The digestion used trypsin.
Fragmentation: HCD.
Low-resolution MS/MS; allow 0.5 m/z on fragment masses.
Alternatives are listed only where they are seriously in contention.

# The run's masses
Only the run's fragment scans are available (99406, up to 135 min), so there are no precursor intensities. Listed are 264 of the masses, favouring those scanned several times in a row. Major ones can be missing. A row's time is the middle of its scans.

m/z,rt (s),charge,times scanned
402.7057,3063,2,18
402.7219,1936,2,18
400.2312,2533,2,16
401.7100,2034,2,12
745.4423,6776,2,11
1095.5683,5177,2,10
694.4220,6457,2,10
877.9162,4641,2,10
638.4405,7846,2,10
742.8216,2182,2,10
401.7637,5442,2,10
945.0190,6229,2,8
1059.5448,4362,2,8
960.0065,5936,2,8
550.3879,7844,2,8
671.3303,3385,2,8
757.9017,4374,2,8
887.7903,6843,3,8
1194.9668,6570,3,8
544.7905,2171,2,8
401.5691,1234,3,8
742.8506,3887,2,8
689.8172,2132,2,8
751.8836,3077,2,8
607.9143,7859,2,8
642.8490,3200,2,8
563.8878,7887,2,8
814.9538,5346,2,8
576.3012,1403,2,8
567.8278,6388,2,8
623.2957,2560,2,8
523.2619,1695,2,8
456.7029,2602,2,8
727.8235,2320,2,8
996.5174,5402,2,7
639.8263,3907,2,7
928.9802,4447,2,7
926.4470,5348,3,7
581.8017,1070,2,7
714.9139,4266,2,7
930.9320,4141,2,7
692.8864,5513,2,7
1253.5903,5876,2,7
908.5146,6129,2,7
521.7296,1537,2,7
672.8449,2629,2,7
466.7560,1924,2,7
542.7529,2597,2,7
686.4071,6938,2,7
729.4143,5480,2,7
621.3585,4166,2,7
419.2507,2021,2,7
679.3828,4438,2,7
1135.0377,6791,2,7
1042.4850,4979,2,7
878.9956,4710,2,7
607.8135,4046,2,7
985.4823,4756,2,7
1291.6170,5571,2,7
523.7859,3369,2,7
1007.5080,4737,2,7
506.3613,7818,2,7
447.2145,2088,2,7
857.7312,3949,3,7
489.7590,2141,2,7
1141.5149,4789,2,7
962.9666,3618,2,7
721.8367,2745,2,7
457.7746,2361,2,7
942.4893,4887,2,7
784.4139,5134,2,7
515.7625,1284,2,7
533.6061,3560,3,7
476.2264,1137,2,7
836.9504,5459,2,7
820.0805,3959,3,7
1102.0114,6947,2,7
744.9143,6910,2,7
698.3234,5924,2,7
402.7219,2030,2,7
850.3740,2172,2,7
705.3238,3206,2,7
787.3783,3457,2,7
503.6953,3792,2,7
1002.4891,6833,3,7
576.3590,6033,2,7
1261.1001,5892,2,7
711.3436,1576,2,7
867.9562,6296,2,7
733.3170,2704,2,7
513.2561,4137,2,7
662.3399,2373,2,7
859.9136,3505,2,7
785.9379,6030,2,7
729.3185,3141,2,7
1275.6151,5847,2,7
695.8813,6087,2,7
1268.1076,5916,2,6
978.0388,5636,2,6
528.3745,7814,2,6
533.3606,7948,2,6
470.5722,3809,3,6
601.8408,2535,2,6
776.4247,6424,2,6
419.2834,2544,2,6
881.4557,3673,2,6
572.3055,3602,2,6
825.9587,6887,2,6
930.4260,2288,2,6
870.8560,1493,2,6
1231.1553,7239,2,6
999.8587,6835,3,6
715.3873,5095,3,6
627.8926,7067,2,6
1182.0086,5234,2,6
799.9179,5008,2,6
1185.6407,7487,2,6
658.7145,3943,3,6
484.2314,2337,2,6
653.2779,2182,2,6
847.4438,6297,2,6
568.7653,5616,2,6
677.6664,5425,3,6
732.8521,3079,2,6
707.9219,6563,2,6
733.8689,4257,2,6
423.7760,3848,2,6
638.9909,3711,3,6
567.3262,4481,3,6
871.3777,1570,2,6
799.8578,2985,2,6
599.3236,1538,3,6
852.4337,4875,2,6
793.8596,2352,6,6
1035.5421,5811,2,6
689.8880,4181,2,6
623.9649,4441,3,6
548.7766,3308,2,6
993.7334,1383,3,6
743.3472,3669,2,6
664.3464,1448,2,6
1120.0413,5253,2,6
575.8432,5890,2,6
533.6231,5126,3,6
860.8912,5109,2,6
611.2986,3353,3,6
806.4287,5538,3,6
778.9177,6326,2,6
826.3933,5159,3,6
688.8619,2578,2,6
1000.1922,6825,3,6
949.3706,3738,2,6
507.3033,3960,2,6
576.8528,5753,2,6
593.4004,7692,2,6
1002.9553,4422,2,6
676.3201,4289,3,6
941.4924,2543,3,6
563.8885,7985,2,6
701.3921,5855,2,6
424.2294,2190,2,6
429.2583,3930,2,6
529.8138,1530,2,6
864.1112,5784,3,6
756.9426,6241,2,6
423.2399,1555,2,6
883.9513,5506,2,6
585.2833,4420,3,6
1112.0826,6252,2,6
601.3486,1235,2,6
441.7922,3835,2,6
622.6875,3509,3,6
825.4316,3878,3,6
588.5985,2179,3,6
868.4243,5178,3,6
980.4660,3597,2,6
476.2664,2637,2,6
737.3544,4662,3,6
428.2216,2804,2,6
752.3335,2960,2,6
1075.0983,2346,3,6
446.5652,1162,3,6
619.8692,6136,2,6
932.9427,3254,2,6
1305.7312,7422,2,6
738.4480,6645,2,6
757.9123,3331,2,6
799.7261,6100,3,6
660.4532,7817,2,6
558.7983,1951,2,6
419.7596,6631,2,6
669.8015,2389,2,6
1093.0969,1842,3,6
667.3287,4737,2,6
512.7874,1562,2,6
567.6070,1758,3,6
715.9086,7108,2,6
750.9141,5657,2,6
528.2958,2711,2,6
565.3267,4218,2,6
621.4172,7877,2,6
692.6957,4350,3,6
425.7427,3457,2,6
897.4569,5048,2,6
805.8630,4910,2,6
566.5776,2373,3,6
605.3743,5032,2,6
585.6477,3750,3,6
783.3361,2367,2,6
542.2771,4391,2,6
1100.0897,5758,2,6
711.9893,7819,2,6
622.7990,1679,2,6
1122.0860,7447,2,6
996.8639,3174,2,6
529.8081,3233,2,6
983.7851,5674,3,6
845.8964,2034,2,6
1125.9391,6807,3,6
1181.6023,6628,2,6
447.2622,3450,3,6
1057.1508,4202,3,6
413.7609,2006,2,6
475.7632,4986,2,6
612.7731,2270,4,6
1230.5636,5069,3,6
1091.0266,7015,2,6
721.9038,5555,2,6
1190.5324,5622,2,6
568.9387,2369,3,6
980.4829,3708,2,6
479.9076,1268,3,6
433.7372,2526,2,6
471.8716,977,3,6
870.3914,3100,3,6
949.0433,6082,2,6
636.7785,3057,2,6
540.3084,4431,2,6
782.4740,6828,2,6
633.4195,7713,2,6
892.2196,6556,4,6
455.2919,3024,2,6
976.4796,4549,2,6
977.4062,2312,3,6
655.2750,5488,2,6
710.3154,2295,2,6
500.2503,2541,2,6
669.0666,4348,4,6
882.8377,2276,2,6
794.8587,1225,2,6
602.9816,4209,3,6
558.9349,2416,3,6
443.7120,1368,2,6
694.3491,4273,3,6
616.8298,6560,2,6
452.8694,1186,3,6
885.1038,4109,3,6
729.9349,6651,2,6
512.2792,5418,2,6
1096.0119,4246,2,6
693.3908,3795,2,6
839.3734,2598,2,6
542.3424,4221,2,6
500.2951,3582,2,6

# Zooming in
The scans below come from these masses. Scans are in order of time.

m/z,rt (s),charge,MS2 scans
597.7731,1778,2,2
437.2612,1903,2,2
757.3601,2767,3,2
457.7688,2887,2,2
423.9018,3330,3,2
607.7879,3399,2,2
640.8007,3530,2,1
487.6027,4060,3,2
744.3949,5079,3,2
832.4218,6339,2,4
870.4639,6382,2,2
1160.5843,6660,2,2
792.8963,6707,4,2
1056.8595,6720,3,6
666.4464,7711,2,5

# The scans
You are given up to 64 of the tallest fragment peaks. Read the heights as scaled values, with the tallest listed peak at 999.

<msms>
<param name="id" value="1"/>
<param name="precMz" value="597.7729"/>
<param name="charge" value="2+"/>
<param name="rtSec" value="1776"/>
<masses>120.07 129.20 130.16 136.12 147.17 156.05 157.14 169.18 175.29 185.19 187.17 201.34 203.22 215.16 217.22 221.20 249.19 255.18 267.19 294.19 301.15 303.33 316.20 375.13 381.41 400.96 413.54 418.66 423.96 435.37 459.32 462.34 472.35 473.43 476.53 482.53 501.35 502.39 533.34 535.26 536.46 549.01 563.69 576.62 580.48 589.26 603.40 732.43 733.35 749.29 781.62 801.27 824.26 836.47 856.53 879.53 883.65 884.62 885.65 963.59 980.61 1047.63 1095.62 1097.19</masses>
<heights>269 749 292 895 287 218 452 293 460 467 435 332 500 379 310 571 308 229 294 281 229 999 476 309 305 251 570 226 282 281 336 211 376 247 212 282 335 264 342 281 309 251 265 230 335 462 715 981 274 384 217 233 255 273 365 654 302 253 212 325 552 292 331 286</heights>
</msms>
Matched peaks:
175.29  y1
303.33  y2
603.40  y5
732.43  y6
879.53  y7
980.61  y8
1095.62  y9
215.16  b2
316.20  b3
157.14  y1-H2O
187.17  a2
435.37  a4
589.26  precursor-H2O^2
120.07  immonium F
733.35  y6 13C
Peptide candidates:
- VDTFEGQDQR (prob. 0.99)

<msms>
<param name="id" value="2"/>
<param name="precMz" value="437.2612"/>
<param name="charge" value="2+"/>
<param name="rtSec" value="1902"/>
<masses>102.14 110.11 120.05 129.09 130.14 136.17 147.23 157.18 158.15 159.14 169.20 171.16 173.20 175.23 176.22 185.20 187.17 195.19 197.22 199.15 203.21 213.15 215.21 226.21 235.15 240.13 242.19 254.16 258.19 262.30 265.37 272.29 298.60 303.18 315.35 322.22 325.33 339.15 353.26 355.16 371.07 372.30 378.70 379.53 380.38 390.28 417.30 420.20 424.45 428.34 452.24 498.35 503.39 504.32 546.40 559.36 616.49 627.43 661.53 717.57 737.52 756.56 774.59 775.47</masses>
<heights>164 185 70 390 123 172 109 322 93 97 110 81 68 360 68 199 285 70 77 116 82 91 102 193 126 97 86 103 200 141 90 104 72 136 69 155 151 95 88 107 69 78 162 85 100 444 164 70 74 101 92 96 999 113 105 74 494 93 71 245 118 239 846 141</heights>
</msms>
Matched peaks:
175.23  y1
262.30  y2
390.28  y3
503.39  y4
616.49  y5
717.57  y6
774.59  y7
157.18  b2
258.19  b3
372.30  y3-H2O
756.56  y7-H2O
353.26  b4-H2O
129.09  a2
428.34  precursor-H2O^2
504.32  y4 13C
775.47  y7 13C
Peptide candidates:
- VGTLIQSR (prob. 0.99)

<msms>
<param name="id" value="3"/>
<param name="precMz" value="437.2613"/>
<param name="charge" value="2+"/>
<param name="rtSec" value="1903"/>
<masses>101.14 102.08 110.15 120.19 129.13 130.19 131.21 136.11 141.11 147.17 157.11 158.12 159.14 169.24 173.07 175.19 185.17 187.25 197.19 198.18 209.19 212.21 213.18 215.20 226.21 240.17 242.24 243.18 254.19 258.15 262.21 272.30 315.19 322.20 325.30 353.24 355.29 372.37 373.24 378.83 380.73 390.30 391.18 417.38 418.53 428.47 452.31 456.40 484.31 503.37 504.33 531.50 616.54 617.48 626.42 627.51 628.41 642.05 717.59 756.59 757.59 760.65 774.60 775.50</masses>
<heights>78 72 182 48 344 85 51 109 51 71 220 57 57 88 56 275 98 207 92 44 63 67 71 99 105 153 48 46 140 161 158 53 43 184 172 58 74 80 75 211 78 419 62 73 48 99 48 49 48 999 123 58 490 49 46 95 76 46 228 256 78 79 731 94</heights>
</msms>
Same precursor as scan 2 and at about the same time. Shared peaks include scan 2's b3, y1, y2, y3, y4, y5, y6 and y7.
Matched peaks:
175.19  y1
262.21  y2
390.30  y3
503.37  y4
616.54  y5
717.59  y6
774.60  y7
157.11  b2
258.15  b3
484.31  b5
756.59  y7-H2O
240.17  b3-H2O
353.24  b4-H2O
129.13  a2
456.40  a5
428.47  precursor-H2O^2
391.18  y3 13C
504.33  y4 13C
617.48  y5 13C
775.50  y7 13C
Peptide candidates:
- VGTLIQSR (prob. 0.99)

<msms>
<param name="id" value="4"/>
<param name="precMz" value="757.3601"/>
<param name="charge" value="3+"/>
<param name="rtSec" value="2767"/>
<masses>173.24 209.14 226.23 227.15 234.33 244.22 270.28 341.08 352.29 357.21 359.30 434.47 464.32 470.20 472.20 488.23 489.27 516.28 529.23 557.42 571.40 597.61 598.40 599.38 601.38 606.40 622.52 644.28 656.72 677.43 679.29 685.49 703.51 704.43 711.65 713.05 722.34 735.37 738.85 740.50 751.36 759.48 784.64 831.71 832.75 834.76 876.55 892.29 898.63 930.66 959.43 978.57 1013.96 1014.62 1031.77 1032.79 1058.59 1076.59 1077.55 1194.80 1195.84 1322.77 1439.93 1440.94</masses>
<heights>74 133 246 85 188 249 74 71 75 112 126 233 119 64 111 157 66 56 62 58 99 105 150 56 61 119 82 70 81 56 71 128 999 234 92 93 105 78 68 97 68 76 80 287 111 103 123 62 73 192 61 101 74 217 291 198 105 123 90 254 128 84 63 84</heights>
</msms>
Matched peaks:
234.33  y2
434.47  y4
606.40  y6
703.51  y7
352.29  y7^2
831.71  y8
930.66  y9
1031.77  y10
1194.80  y11
834.76  y16^2
892.29  y17^2
244.22  b2
359.30  b3
488.23  b4
876.55  b8
1076.59  b10
1439.93  b13
685.49  y7-H2O
226.23  b2-H2O
959.43  b9-H2O
1058.59  b10-H2O
711.65  b13-H2O^2
489.27  b4 13C
832.75  y8 13C
1032.79  y10 13C
1077.55  b10 13C
1195.84  y11 13C
Peptide candidates:
- DKDEDTGDTVYTVKPGDSLSK (prob. 0.99)

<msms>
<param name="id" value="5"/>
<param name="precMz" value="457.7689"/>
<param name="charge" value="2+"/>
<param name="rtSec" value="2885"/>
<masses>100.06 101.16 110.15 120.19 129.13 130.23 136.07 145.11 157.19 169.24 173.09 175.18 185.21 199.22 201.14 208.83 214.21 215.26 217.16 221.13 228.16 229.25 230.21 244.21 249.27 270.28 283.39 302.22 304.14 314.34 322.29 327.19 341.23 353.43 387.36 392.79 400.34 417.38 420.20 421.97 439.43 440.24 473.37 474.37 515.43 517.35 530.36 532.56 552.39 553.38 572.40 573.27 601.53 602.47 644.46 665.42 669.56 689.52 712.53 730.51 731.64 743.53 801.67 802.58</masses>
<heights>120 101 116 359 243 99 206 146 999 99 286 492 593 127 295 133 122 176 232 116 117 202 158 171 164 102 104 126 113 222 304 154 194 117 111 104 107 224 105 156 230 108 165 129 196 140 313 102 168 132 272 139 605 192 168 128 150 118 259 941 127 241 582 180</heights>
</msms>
Matched peaks:
175.18  y1
304.14  y2
417.38  y3
530.36  y4
601.53  y5
730.51  y6
801.67  y7
185.21  b2
314.34  b3
400.34  y3-NH3
157.19  a2
712.53  y6-H2O or a7
602.47  y5 13C
731.64  y6 13C
802.58  y7 13C
Peptide candidates:
- LAEALIER (prob. 0.99)

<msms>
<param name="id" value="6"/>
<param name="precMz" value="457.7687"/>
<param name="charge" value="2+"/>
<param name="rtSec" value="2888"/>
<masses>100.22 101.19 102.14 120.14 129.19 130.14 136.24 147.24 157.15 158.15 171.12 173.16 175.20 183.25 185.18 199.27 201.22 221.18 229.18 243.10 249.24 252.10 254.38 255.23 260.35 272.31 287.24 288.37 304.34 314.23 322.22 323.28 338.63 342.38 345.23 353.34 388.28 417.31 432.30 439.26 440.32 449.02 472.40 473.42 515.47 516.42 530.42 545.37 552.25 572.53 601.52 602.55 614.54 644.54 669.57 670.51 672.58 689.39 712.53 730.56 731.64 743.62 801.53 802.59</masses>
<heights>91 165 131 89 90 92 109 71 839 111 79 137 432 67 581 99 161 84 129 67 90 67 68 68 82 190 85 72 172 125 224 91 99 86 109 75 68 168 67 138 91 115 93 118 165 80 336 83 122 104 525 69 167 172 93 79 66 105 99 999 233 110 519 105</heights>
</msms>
The same precursor as scan 5 and at about the same time. The peaks in common include that scan's b3, y1, y2, y3, y4, y5, y6 and y7.
Matched peaks:
175.20  y1
304.34  y2
417.31  y3
530.42  y4
601.52  y5
730.56  y6
801.53  y7
185.18  b2
314.23  b3
287.24  y2-NH3
157.15  a2 or y1-H2O
712.53  a7 or y6-H2O
449.02  precursor-H2O^2
602.55  y5 13C
731.64  y6 13C
802.59  y7 13C
Peptide candidates:
- LAEALIER (prob. 0.99)

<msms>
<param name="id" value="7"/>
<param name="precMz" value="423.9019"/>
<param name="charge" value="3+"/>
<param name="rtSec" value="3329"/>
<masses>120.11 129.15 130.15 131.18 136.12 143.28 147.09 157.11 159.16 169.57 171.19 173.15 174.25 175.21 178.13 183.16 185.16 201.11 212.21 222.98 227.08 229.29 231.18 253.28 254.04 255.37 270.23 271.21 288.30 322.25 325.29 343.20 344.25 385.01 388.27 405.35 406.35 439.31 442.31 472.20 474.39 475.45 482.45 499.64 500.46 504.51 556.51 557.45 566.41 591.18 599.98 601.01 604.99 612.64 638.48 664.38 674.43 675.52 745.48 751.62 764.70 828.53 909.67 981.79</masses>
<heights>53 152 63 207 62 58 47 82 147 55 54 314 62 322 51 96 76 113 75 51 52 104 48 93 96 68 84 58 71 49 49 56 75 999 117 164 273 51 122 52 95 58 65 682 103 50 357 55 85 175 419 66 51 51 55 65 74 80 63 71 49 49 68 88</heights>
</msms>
Matched peaks:
175.21  y1
288.30  y2
385.01  y6^2
442.31  y7^2
556.51  y9^2
599.98  y10^2
159.16  b2
157.11  y1-H2O
270.23  y2-H2O
591.18  y10-H2O^2
131.18  a2
499.64  y8^2 or y4
Peptide candidates:
- ASLDDLRPNIR (prob. 0.99)

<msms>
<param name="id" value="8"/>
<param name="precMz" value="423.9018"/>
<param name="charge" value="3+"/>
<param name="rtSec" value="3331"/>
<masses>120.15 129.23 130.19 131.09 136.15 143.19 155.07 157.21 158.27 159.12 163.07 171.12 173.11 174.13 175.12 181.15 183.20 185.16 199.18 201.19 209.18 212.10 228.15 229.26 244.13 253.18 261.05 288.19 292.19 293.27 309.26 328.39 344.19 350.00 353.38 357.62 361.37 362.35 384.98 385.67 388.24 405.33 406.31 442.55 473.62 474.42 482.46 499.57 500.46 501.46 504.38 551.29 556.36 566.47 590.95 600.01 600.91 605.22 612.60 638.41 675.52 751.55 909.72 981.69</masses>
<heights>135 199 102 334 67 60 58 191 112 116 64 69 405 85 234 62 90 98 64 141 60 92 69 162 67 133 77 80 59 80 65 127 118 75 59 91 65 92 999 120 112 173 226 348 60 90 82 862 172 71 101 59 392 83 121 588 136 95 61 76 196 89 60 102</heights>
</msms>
Same precursor as scan 7 and at about the same time. The peaks in common include that scan's b2, y1, y2, y6^2, y7^2, y9^2 and y10^2.
Matched peaks:
175.12  y1
288.19  y2
328.39  y5^2
384.98  y6^2
442.55  y7^2
556.36  y9^2
600.01  y10^2
159.12  b2
157.21  y1-H2O
638.41  y5-NH3
131.09  a2
244.13  a3
499.57  y4 or y8^2
Peptide candidates:
- ASLDDLRPNIR (prob. 0.99)

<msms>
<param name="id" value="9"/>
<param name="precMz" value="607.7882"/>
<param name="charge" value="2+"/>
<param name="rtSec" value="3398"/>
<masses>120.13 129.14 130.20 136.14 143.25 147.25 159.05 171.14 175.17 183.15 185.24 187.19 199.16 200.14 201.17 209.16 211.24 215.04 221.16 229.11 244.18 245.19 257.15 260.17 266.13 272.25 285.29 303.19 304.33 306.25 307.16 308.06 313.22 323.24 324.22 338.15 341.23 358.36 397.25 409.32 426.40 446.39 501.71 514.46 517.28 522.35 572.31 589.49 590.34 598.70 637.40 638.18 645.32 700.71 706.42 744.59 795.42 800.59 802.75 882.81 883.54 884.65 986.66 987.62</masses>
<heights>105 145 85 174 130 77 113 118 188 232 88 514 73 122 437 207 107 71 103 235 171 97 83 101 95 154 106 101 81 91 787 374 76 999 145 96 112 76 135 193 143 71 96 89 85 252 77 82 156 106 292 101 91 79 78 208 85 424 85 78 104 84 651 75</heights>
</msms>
Matched peaks:
175.17  y1
338.15  y2
409.32  y3
522.35  y4
637.40  y5
800.59  y6
986.66  y8
229.11  b2
211.24  b2-H2O
397.25  b4-H2O
201.17  a2
598.70  precursor-H2O^2
136.14  immonium Y
987.62  y8 13C
Peptide candidates:
- EVGEYDIAYR (prob. 0.99)

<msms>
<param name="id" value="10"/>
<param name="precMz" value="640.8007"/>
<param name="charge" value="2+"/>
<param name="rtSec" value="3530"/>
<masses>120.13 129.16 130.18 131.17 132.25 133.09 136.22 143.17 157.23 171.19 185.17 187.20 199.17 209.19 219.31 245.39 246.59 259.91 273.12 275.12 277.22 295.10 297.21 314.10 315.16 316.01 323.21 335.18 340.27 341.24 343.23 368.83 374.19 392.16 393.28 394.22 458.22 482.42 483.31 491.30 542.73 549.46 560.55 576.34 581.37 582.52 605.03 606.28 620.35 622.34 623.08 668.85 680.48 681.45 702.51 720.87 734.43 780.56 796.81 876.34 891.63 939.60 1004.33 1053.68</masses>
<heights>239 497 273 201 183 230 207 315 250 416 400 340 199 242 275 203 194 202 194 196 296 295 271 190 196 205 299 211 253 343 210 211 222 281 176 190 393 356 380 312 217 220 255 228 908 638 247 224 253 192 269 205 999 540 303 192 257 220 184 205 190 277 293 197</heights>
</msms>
Matched peaks:
335.18  y2
482.42  y3
581.37  y4
680.48  y5
939.60  y7
1053.68  y9
341.24  b4
157.23  y1-H2O
209.19  b2-H2O
323.21  b4-H2O
483.31  b5-H2O
780.56  b8-H2O
199.17  a2
120.13  immonium F
681.45  y5 13C
Peptide candidates:
- EPGGC(+57.02)VVVFC(+57.02)R picked at isotope +1 (prob. 0.99)

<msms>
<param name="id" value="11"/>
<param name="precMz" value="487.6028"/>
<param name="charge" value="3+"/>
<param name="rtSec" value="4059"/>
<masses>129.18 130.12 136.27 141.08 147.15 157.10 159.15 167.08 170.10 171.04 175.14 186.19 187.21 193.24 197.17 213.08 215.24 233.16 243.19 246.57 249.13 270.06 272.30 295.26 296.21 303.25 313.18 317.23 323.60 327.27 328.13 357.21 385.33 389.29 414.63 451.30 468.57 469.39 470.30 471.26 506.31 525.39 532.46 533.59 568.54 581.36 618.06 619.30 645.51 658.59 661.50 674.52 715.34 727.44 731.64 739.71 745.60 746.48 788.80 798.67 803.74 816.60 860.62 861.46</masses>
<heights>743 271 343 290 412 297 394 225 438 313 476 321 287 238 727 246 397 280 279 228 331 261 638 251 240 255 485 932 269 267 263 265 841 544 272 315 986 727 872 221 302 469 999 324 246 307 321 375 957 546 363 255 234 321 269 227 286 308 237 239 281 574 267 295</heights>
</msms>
Matched peaks:
175.14  y1
272.30  y2
385.33  y3
193.24  y3^2
532.46  y4
645.51  y5
323.60  y5^2
803.74  y7
389.29  b3
658.59  b6
745.60  b7
816.60  b8
533.59  y4 13C
Peptide candidates:
- KFLPGDSAIM(+15.99)IPR (prob. 0.99)

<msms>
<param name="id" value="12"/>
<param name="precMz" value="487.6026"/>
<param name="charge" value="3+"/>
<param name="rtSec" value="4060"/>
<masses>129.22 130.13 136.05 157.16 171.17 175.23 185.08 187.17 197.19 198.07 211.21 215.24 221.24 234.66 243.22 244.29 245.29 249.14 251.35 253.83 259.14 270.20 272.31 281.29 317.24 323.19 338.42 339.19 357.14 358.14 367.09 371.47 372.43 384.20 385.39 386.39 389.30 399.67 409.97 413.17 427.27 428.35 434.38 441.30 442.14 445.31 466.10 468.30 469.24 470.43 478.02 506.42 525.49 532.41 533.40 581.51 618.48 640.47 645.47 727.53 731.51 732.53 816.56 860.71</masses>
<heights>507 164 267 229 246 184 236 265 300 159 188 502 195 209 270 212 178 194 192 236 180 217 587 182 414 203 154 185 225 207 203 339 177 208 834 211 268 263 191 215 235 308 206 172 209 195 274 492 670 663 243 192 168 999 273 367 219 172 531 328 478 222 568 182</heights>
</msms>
Same precursor as scan 11 and at about the same time. Shared peaks include that scan's b3, b8, y1, y2, y3, y4 and y5.
Matched peaks:
175.23  y1
272.31  y2
385.39  y3
532.41  y4
645.47  y5
389.30  b3
816.56  b8
640.47  b6-H2O
386.39  y3 13C
533.40  y4 13C
Peptide candidates:
- KFLPGDSAIM(+15.99)IPR (prob. 0.99)

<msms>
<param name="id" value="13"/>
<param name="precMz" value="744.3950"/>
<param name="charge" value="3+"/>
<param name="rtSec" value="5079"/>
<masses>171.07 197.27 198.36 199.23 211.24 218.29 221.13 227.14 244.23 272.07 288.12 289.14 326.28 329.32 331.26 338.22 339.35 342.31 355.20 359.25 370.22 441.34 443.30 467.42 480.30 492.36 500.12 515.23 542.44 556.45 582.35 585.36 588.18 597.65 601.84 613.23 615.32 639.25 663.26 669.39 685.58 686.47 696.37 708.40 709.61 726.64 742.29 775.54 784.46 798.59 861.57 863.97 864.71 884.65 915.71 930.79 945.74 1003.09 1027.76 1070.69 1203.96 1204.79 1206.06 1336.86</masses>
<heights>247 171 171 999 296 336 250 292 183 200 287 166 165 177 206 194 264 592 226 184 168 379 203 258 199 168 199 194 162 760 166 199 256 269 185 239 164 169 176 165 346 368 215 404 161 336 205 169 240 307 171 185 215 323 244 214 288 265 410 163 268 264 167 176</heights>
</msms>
Matched peaks:
218.29  y2
331.26  y3
556.45  y6
798.59  y8
1027.76  y11
863.97  y18^2
945.74  y19^2
1003.09  y20^2
227.14  b2
342.31  b3
915.71  b18^2
441.34  y5-H2O
615.32  b6-H2O
686.47  b7-H2O
708.40  b14-H2O^2
199.23  a2
669.39  y7 or y20^3
Peptide candidates:
- ILDYGAAYTHVSAAELPGAIAK (prob. 0.90)

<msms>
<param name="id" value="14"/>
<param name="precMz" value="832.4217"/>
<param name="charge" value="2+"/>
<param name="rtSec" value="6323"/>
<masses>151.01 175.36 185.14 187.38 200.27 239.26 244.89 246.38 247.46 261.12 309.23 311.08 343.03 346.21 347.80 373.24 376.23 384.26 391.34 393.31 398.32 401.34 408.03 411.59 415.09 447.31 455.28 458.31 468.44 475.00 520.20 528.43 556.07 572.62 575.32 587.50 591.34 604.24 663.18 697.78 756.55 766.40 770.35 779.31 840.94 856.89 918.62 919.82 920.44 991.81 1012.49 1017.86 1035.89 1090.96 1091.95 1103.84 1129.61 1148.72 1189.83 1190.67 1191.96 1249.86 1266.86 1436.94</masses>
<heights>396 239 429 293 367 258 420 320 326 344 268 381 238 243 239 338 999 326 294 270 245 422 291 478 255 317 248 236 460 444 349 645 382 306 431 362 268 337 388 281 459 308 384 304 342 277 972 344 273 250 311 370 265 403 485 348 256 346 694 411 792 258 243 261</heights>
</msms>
Matched peaks:
175.36  y1
246.38  y2
393.31  y3
411.59  y7^2
918.62  y8
1189.83  y11
376.23  b3
458.31  b4-NH3
919.82  y8 13C
1190.67  y11 13C
Peptide candidates:
- LDFVVGDPEDAIFAR (prob. 0.99)

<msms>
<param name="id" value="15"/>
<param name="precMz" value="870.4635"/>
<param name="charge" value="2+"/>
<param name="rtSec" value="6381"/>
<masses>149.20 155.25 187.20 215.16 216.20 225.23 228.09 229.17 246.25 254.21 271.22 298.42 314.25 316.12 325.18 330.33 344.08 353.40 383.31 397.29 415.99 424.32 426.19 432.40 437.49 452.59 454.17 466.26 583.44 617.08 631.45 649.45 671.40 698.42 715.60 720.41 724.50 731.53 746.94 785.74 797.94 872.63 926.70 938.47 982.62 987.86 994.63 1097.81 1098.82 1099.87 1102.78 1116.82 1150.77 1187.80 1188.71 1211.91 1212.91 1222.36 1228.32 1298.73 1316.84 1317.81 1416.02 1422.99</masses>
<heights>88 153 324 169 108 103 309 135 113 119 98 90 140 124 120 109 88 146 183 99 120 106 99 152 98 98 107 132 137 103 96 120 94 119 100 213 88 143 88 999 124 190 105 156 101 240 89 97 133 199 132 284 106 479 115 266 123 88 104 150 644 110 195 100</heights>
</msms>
Matched peaks:
246.25  y2
785.74  y7
872.63  y8
987.86  y9
1116.82  y10
1187.80  y11
1316.84  y12
1416.02  y13
424.32  b5
1098.82  y10-H2O
1188.71  y11 13C
1317.81  y12 13C
Peptide candidates:
- GLPGVEAEDSALELLAR (prob. 0.99)

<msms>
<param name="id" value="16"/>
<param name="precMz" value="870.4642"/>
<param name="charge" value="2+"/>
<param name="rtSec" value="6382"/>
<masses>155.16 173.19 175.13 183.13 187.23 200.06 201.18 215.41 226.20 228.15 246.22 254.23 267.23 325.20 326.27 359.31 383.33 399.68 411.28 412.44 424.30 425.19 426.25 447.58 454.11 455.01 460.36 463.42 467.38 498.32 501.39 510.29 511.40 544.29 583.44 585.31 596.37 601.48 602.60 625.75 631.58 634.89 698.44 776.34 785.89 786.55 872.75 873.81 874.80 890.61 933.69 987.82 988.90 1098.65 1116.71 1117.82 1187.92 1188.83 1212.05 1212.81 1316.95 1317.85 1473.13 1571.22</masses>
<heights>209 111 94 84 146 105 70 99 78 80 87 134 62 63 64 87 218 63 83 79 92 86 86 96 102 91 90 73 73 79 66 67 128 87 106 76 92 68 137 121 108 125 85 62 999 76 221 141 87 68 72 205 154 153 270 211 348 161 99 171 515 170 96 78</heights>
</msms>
The same precursor as scan 15 and at about the same time. The peaks in common include that scan's b5, y2, y8, y9, y10, y11 and y12.
Matched peaks:
175.13  y1
246.22  y2
359.31  y3
601.48  y5
872.75  y8
987.82  y9
1116.71  y10
1187.92  y11
1316.95  y12
1473.13  y14
325.20  b4
424.30  b5
785.89  y7 or y15^2
873.81  y8 13C
988.90  y9 13C
1117.82  y10 13C
1188.83  y11 13C
1317.85  y12 13C
Peptide candidates:
- GLPGVEAEDSALELLAR (prob. 0.99)

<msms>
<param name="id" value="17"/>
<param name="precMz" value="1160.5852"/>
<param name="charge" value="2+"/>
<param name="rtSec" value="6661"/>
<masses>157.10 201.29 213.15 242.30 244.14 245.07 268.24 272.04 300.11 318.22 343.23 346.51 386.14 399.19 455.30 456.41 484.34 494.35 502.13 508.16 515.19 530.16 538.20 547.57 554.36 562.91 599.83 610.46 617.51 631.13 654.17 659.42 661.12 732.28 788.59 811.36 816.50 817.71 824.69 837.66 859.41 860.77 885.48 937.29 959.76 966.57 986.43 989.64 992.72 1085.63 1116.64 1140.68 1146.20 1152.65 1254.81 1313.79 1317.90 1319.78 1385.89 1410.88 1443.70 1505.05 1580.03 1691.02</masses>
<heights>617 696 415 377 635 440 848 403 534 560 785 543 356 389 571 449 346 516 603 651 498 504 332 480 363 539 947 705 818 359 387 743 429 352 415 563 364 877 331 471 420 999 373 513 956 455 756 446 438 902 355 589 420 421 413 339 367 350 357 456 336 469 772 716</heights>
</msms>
Matched peaks:
244.14  y2
515.19  y5
989.64  y9
1443.70  y13
502.13  b5
268.24  b3-H2O
859.41  b8-H2O
157.10  a2
Peptide candidates:
- ALTTDPDYLLLDEPFTGVDPK (prob. 0.90)

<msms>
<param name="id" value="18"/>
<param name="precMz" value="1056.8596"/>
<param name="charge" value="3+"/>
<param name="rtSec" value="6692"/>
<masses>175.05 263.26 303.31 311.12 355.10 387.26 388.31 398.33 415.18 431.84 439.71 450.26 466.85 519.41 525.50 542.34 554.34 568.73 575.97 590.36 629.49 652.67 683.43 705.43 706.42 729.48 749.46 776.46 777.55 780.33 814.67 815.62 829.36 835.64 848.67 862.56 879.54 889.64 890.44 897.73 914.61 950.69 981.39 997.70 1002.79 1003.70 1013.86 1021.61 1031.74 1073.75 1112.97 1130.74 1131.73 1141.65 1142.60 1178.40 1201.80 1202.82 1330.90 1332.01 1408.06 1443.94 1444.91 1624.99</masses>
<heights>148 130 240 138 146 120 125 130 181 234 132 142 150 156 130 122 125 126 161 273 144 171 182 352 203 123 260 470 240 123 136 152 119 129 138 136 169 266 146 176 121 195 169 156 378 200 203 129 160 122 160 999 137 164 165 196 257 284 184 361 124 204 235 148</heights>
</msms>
Matched peaks:
175.05  y1
303.31  y3
519.41  y5
590.36  y6
705.43  y7
776.46  y8
889.64  y9
1002.79  y10
1073.75  y11
1130.74  y12
1201.80  y13
1330.90  y14
1443.94  y15
263.26  b2
914.61  b8
1141.65  b10
749.46  b14^2
706.42  y7 13C
777.55  y8 13C
890.44  y9 13C
1003.70  y10 13C
1131.73  y12 13C
Peptide candidates:
- VYVPHGM(+15.99)NVQVAEGEVIEAGALLADASEGAR (prob. 0.99)

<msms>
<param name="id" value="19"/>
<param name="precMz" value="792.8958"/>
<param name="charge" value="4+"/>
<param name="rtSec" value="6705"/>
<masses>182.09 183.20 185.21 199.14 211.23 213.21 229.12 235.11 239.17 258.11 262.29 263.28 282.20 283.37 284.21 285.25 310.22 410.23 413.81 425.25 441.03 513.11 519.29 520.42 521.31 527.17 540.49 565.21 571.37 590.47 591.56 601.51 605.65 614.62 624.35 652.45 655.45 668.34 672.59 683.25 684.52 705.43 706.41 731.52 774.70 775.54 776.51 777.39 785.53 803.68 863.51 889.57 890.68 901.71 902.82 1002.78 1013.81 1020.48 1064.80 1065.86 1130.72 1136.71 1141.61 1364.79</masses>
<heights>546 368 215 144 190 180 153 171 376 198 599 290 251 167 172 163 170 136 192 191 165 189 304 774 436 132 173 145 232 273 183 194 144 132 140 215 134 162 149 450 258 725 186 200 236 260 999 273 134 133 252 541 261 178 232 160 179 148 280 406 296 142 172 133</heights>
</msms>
The same neutral mass as scan 18, in a different charge state and at about the same time. Shared peaks include that scan's b10, y5, y6, y7, y8, y9, y10 and y12.
Matched peaks:
519.29  y5
590.47  y6
705.43  y7
776.51  y8
889.57  y9
1002.78  y10
1130.72  y12
601.51  y13^2
1141.61  b10
571.37  b10^2
863.51  b16^2
706.41  y7 13C
777.39  y8 13C
890.68  y9 13C
Peptide candidates:
- VYVPHGM(+15.99)NVQVAEGEVIEAGALLADASEGAR (prob. 0.90)

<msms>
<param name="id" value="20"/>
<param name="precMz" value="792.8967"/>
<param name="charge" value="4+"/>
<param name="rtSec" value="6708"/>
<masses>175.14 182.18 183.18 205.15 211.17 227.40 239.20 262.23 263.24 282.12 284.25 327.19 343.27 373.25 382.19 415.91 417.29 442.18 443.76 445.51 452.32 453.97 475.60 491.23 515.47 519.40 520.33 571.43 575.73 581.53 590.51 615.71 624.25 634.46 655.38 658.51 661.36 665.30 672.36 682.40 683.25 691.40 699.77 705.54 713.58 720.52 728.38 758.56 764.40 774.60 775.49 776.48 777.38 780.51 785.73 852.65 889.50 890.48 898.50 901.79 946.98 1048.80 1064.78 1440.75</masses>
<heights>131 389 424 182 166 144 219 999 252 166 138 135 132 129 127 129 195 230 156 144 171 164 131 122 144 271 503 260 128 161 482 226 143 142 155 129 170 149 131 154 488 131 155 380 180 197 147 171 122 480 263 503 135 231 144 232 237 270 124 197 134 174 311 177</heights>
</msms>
The same neutral mass as scan 18, in a different charge state and at about the same time. Recurring here: scan 18's y1, y5, y6, y7, y8 and y9.
Matched peaks:
175.14  y1
519.40  y5
590.51  y6
705.54  y7
776.48  y8
889.50  y9
445.51  y9^2
571.43  b10^2
1440.75  b13
1048.80  b20^2
777.38  y8 13C
Peptide candidates:
- VYVPHGM(+15.99)NVQVAEGEVIEAGALLADASEGAR (prob. 0.90)

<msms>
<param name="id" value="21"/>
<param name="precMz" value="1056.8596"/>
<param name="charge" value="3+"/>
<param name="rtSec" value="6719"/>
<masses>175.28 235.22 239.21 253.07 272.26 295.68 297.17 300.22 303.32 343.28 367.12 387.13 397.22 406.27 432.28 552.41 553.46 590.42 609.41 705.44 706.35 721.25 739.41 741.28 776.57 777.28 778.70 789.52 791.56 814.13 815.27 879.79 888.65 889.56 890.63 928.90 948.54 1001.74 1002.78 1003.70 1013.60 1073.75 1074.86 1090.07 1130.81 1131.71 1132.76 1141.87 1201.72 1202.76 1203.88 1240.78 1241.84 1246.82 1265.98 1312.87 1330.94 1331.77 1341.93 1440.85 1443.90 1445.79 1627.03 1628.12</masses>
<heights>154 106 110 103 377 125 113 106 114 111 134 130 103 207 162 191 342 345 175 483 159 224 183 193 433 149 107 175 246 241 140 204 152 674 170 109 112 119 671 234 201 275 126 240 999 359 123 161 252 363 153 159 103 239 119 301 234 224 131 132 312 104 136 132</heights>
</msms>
Same precursor as scan 18 and at about the same time. Shared peaks include that scan's y8, y9, y10, y11, y12, y13, y14 and y15.
Matched peaks:
175.28  y1
303.32  y3
432.28  y4
590.42  y6
705.44  y7
776.57  y8
889.56  y9
1002.78  y10
1073.75  y11
1130.81  y12
1201.72  y13
1330.94  y14
1443.90  y15
1013.60  b9
1240.78  b11
1440.85  b13
721.25  b13^2
1627.03  b15
814.13  b15^2
235.22  a2
706.35  y7 13C
890.63  y9 13C
1003.70  y10 13C
1074.86  y11 13C
1131.71  y12 13C
1241.84  b11 13C
1331.77  y14 13C
1628.12  b15 13C
Peptide candidates:
- VYVPHGM(+15.99)NVQVAEGEVIEAGALLADASEGAR (prob. 0.99)

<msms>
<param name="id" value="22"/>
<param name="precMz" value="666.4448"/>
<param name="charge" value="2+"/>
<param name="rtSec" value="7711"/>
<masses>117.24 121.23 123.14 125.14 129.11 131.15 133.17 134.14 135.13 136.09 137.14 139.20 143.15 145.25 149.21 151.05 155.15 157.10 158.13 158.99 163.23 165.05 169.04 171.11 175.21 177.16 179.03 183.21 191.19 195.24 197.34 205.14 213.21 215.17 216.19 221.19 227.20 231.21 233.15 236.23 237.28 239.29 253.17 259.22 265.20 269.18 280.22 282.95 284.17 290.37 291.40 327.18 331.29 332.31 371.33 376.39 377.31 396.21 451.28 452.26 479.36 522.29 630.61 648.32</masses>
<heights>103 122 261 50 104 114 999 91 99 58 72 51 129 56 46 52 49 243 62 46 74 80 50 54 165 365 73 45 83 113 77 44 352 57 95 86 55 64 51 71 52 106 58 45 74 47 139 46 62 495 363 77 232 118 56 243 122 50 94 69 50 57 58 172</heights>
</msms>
Matched peaks: none made
Peptide candidates: none found

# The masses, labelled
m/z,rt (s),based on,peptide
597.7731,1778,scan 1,VDTFEGQDQR
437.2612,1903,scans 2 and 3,VGTLIQSR
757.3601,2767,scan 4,DKDEDTGDTVYTVKPGDSLSK
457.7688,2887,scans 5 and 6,LAEALIER
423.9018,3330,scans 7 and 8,ASLDDLRPNIR
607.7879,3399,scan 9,EVGEYDIAYR
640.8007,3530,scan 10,EPGGC(+57.02)VVVFC(+57.02)R picked at isotope +1
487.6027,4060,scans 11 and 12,KFLPGDSAIM(+15.99)IPR
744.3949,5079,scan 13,ILDYGAAYTHVSAAELPGAIAK
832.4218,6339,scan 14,LDFVVGDPEDAIFAR
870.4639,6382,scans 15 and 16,GLPGVEAEDSALELLAR
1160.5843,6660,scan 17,ALTTDPDYLLLDEPFTGVDPK
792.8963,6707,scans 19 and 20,VYVPHGM(+15.99)NVQVAEGEVIEAGALLADASEGAR
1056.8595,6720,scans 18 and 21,VYVPHGM(+15.99)NVQVAEGEVIEAGALLADASEGAR
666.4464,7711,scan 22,unknown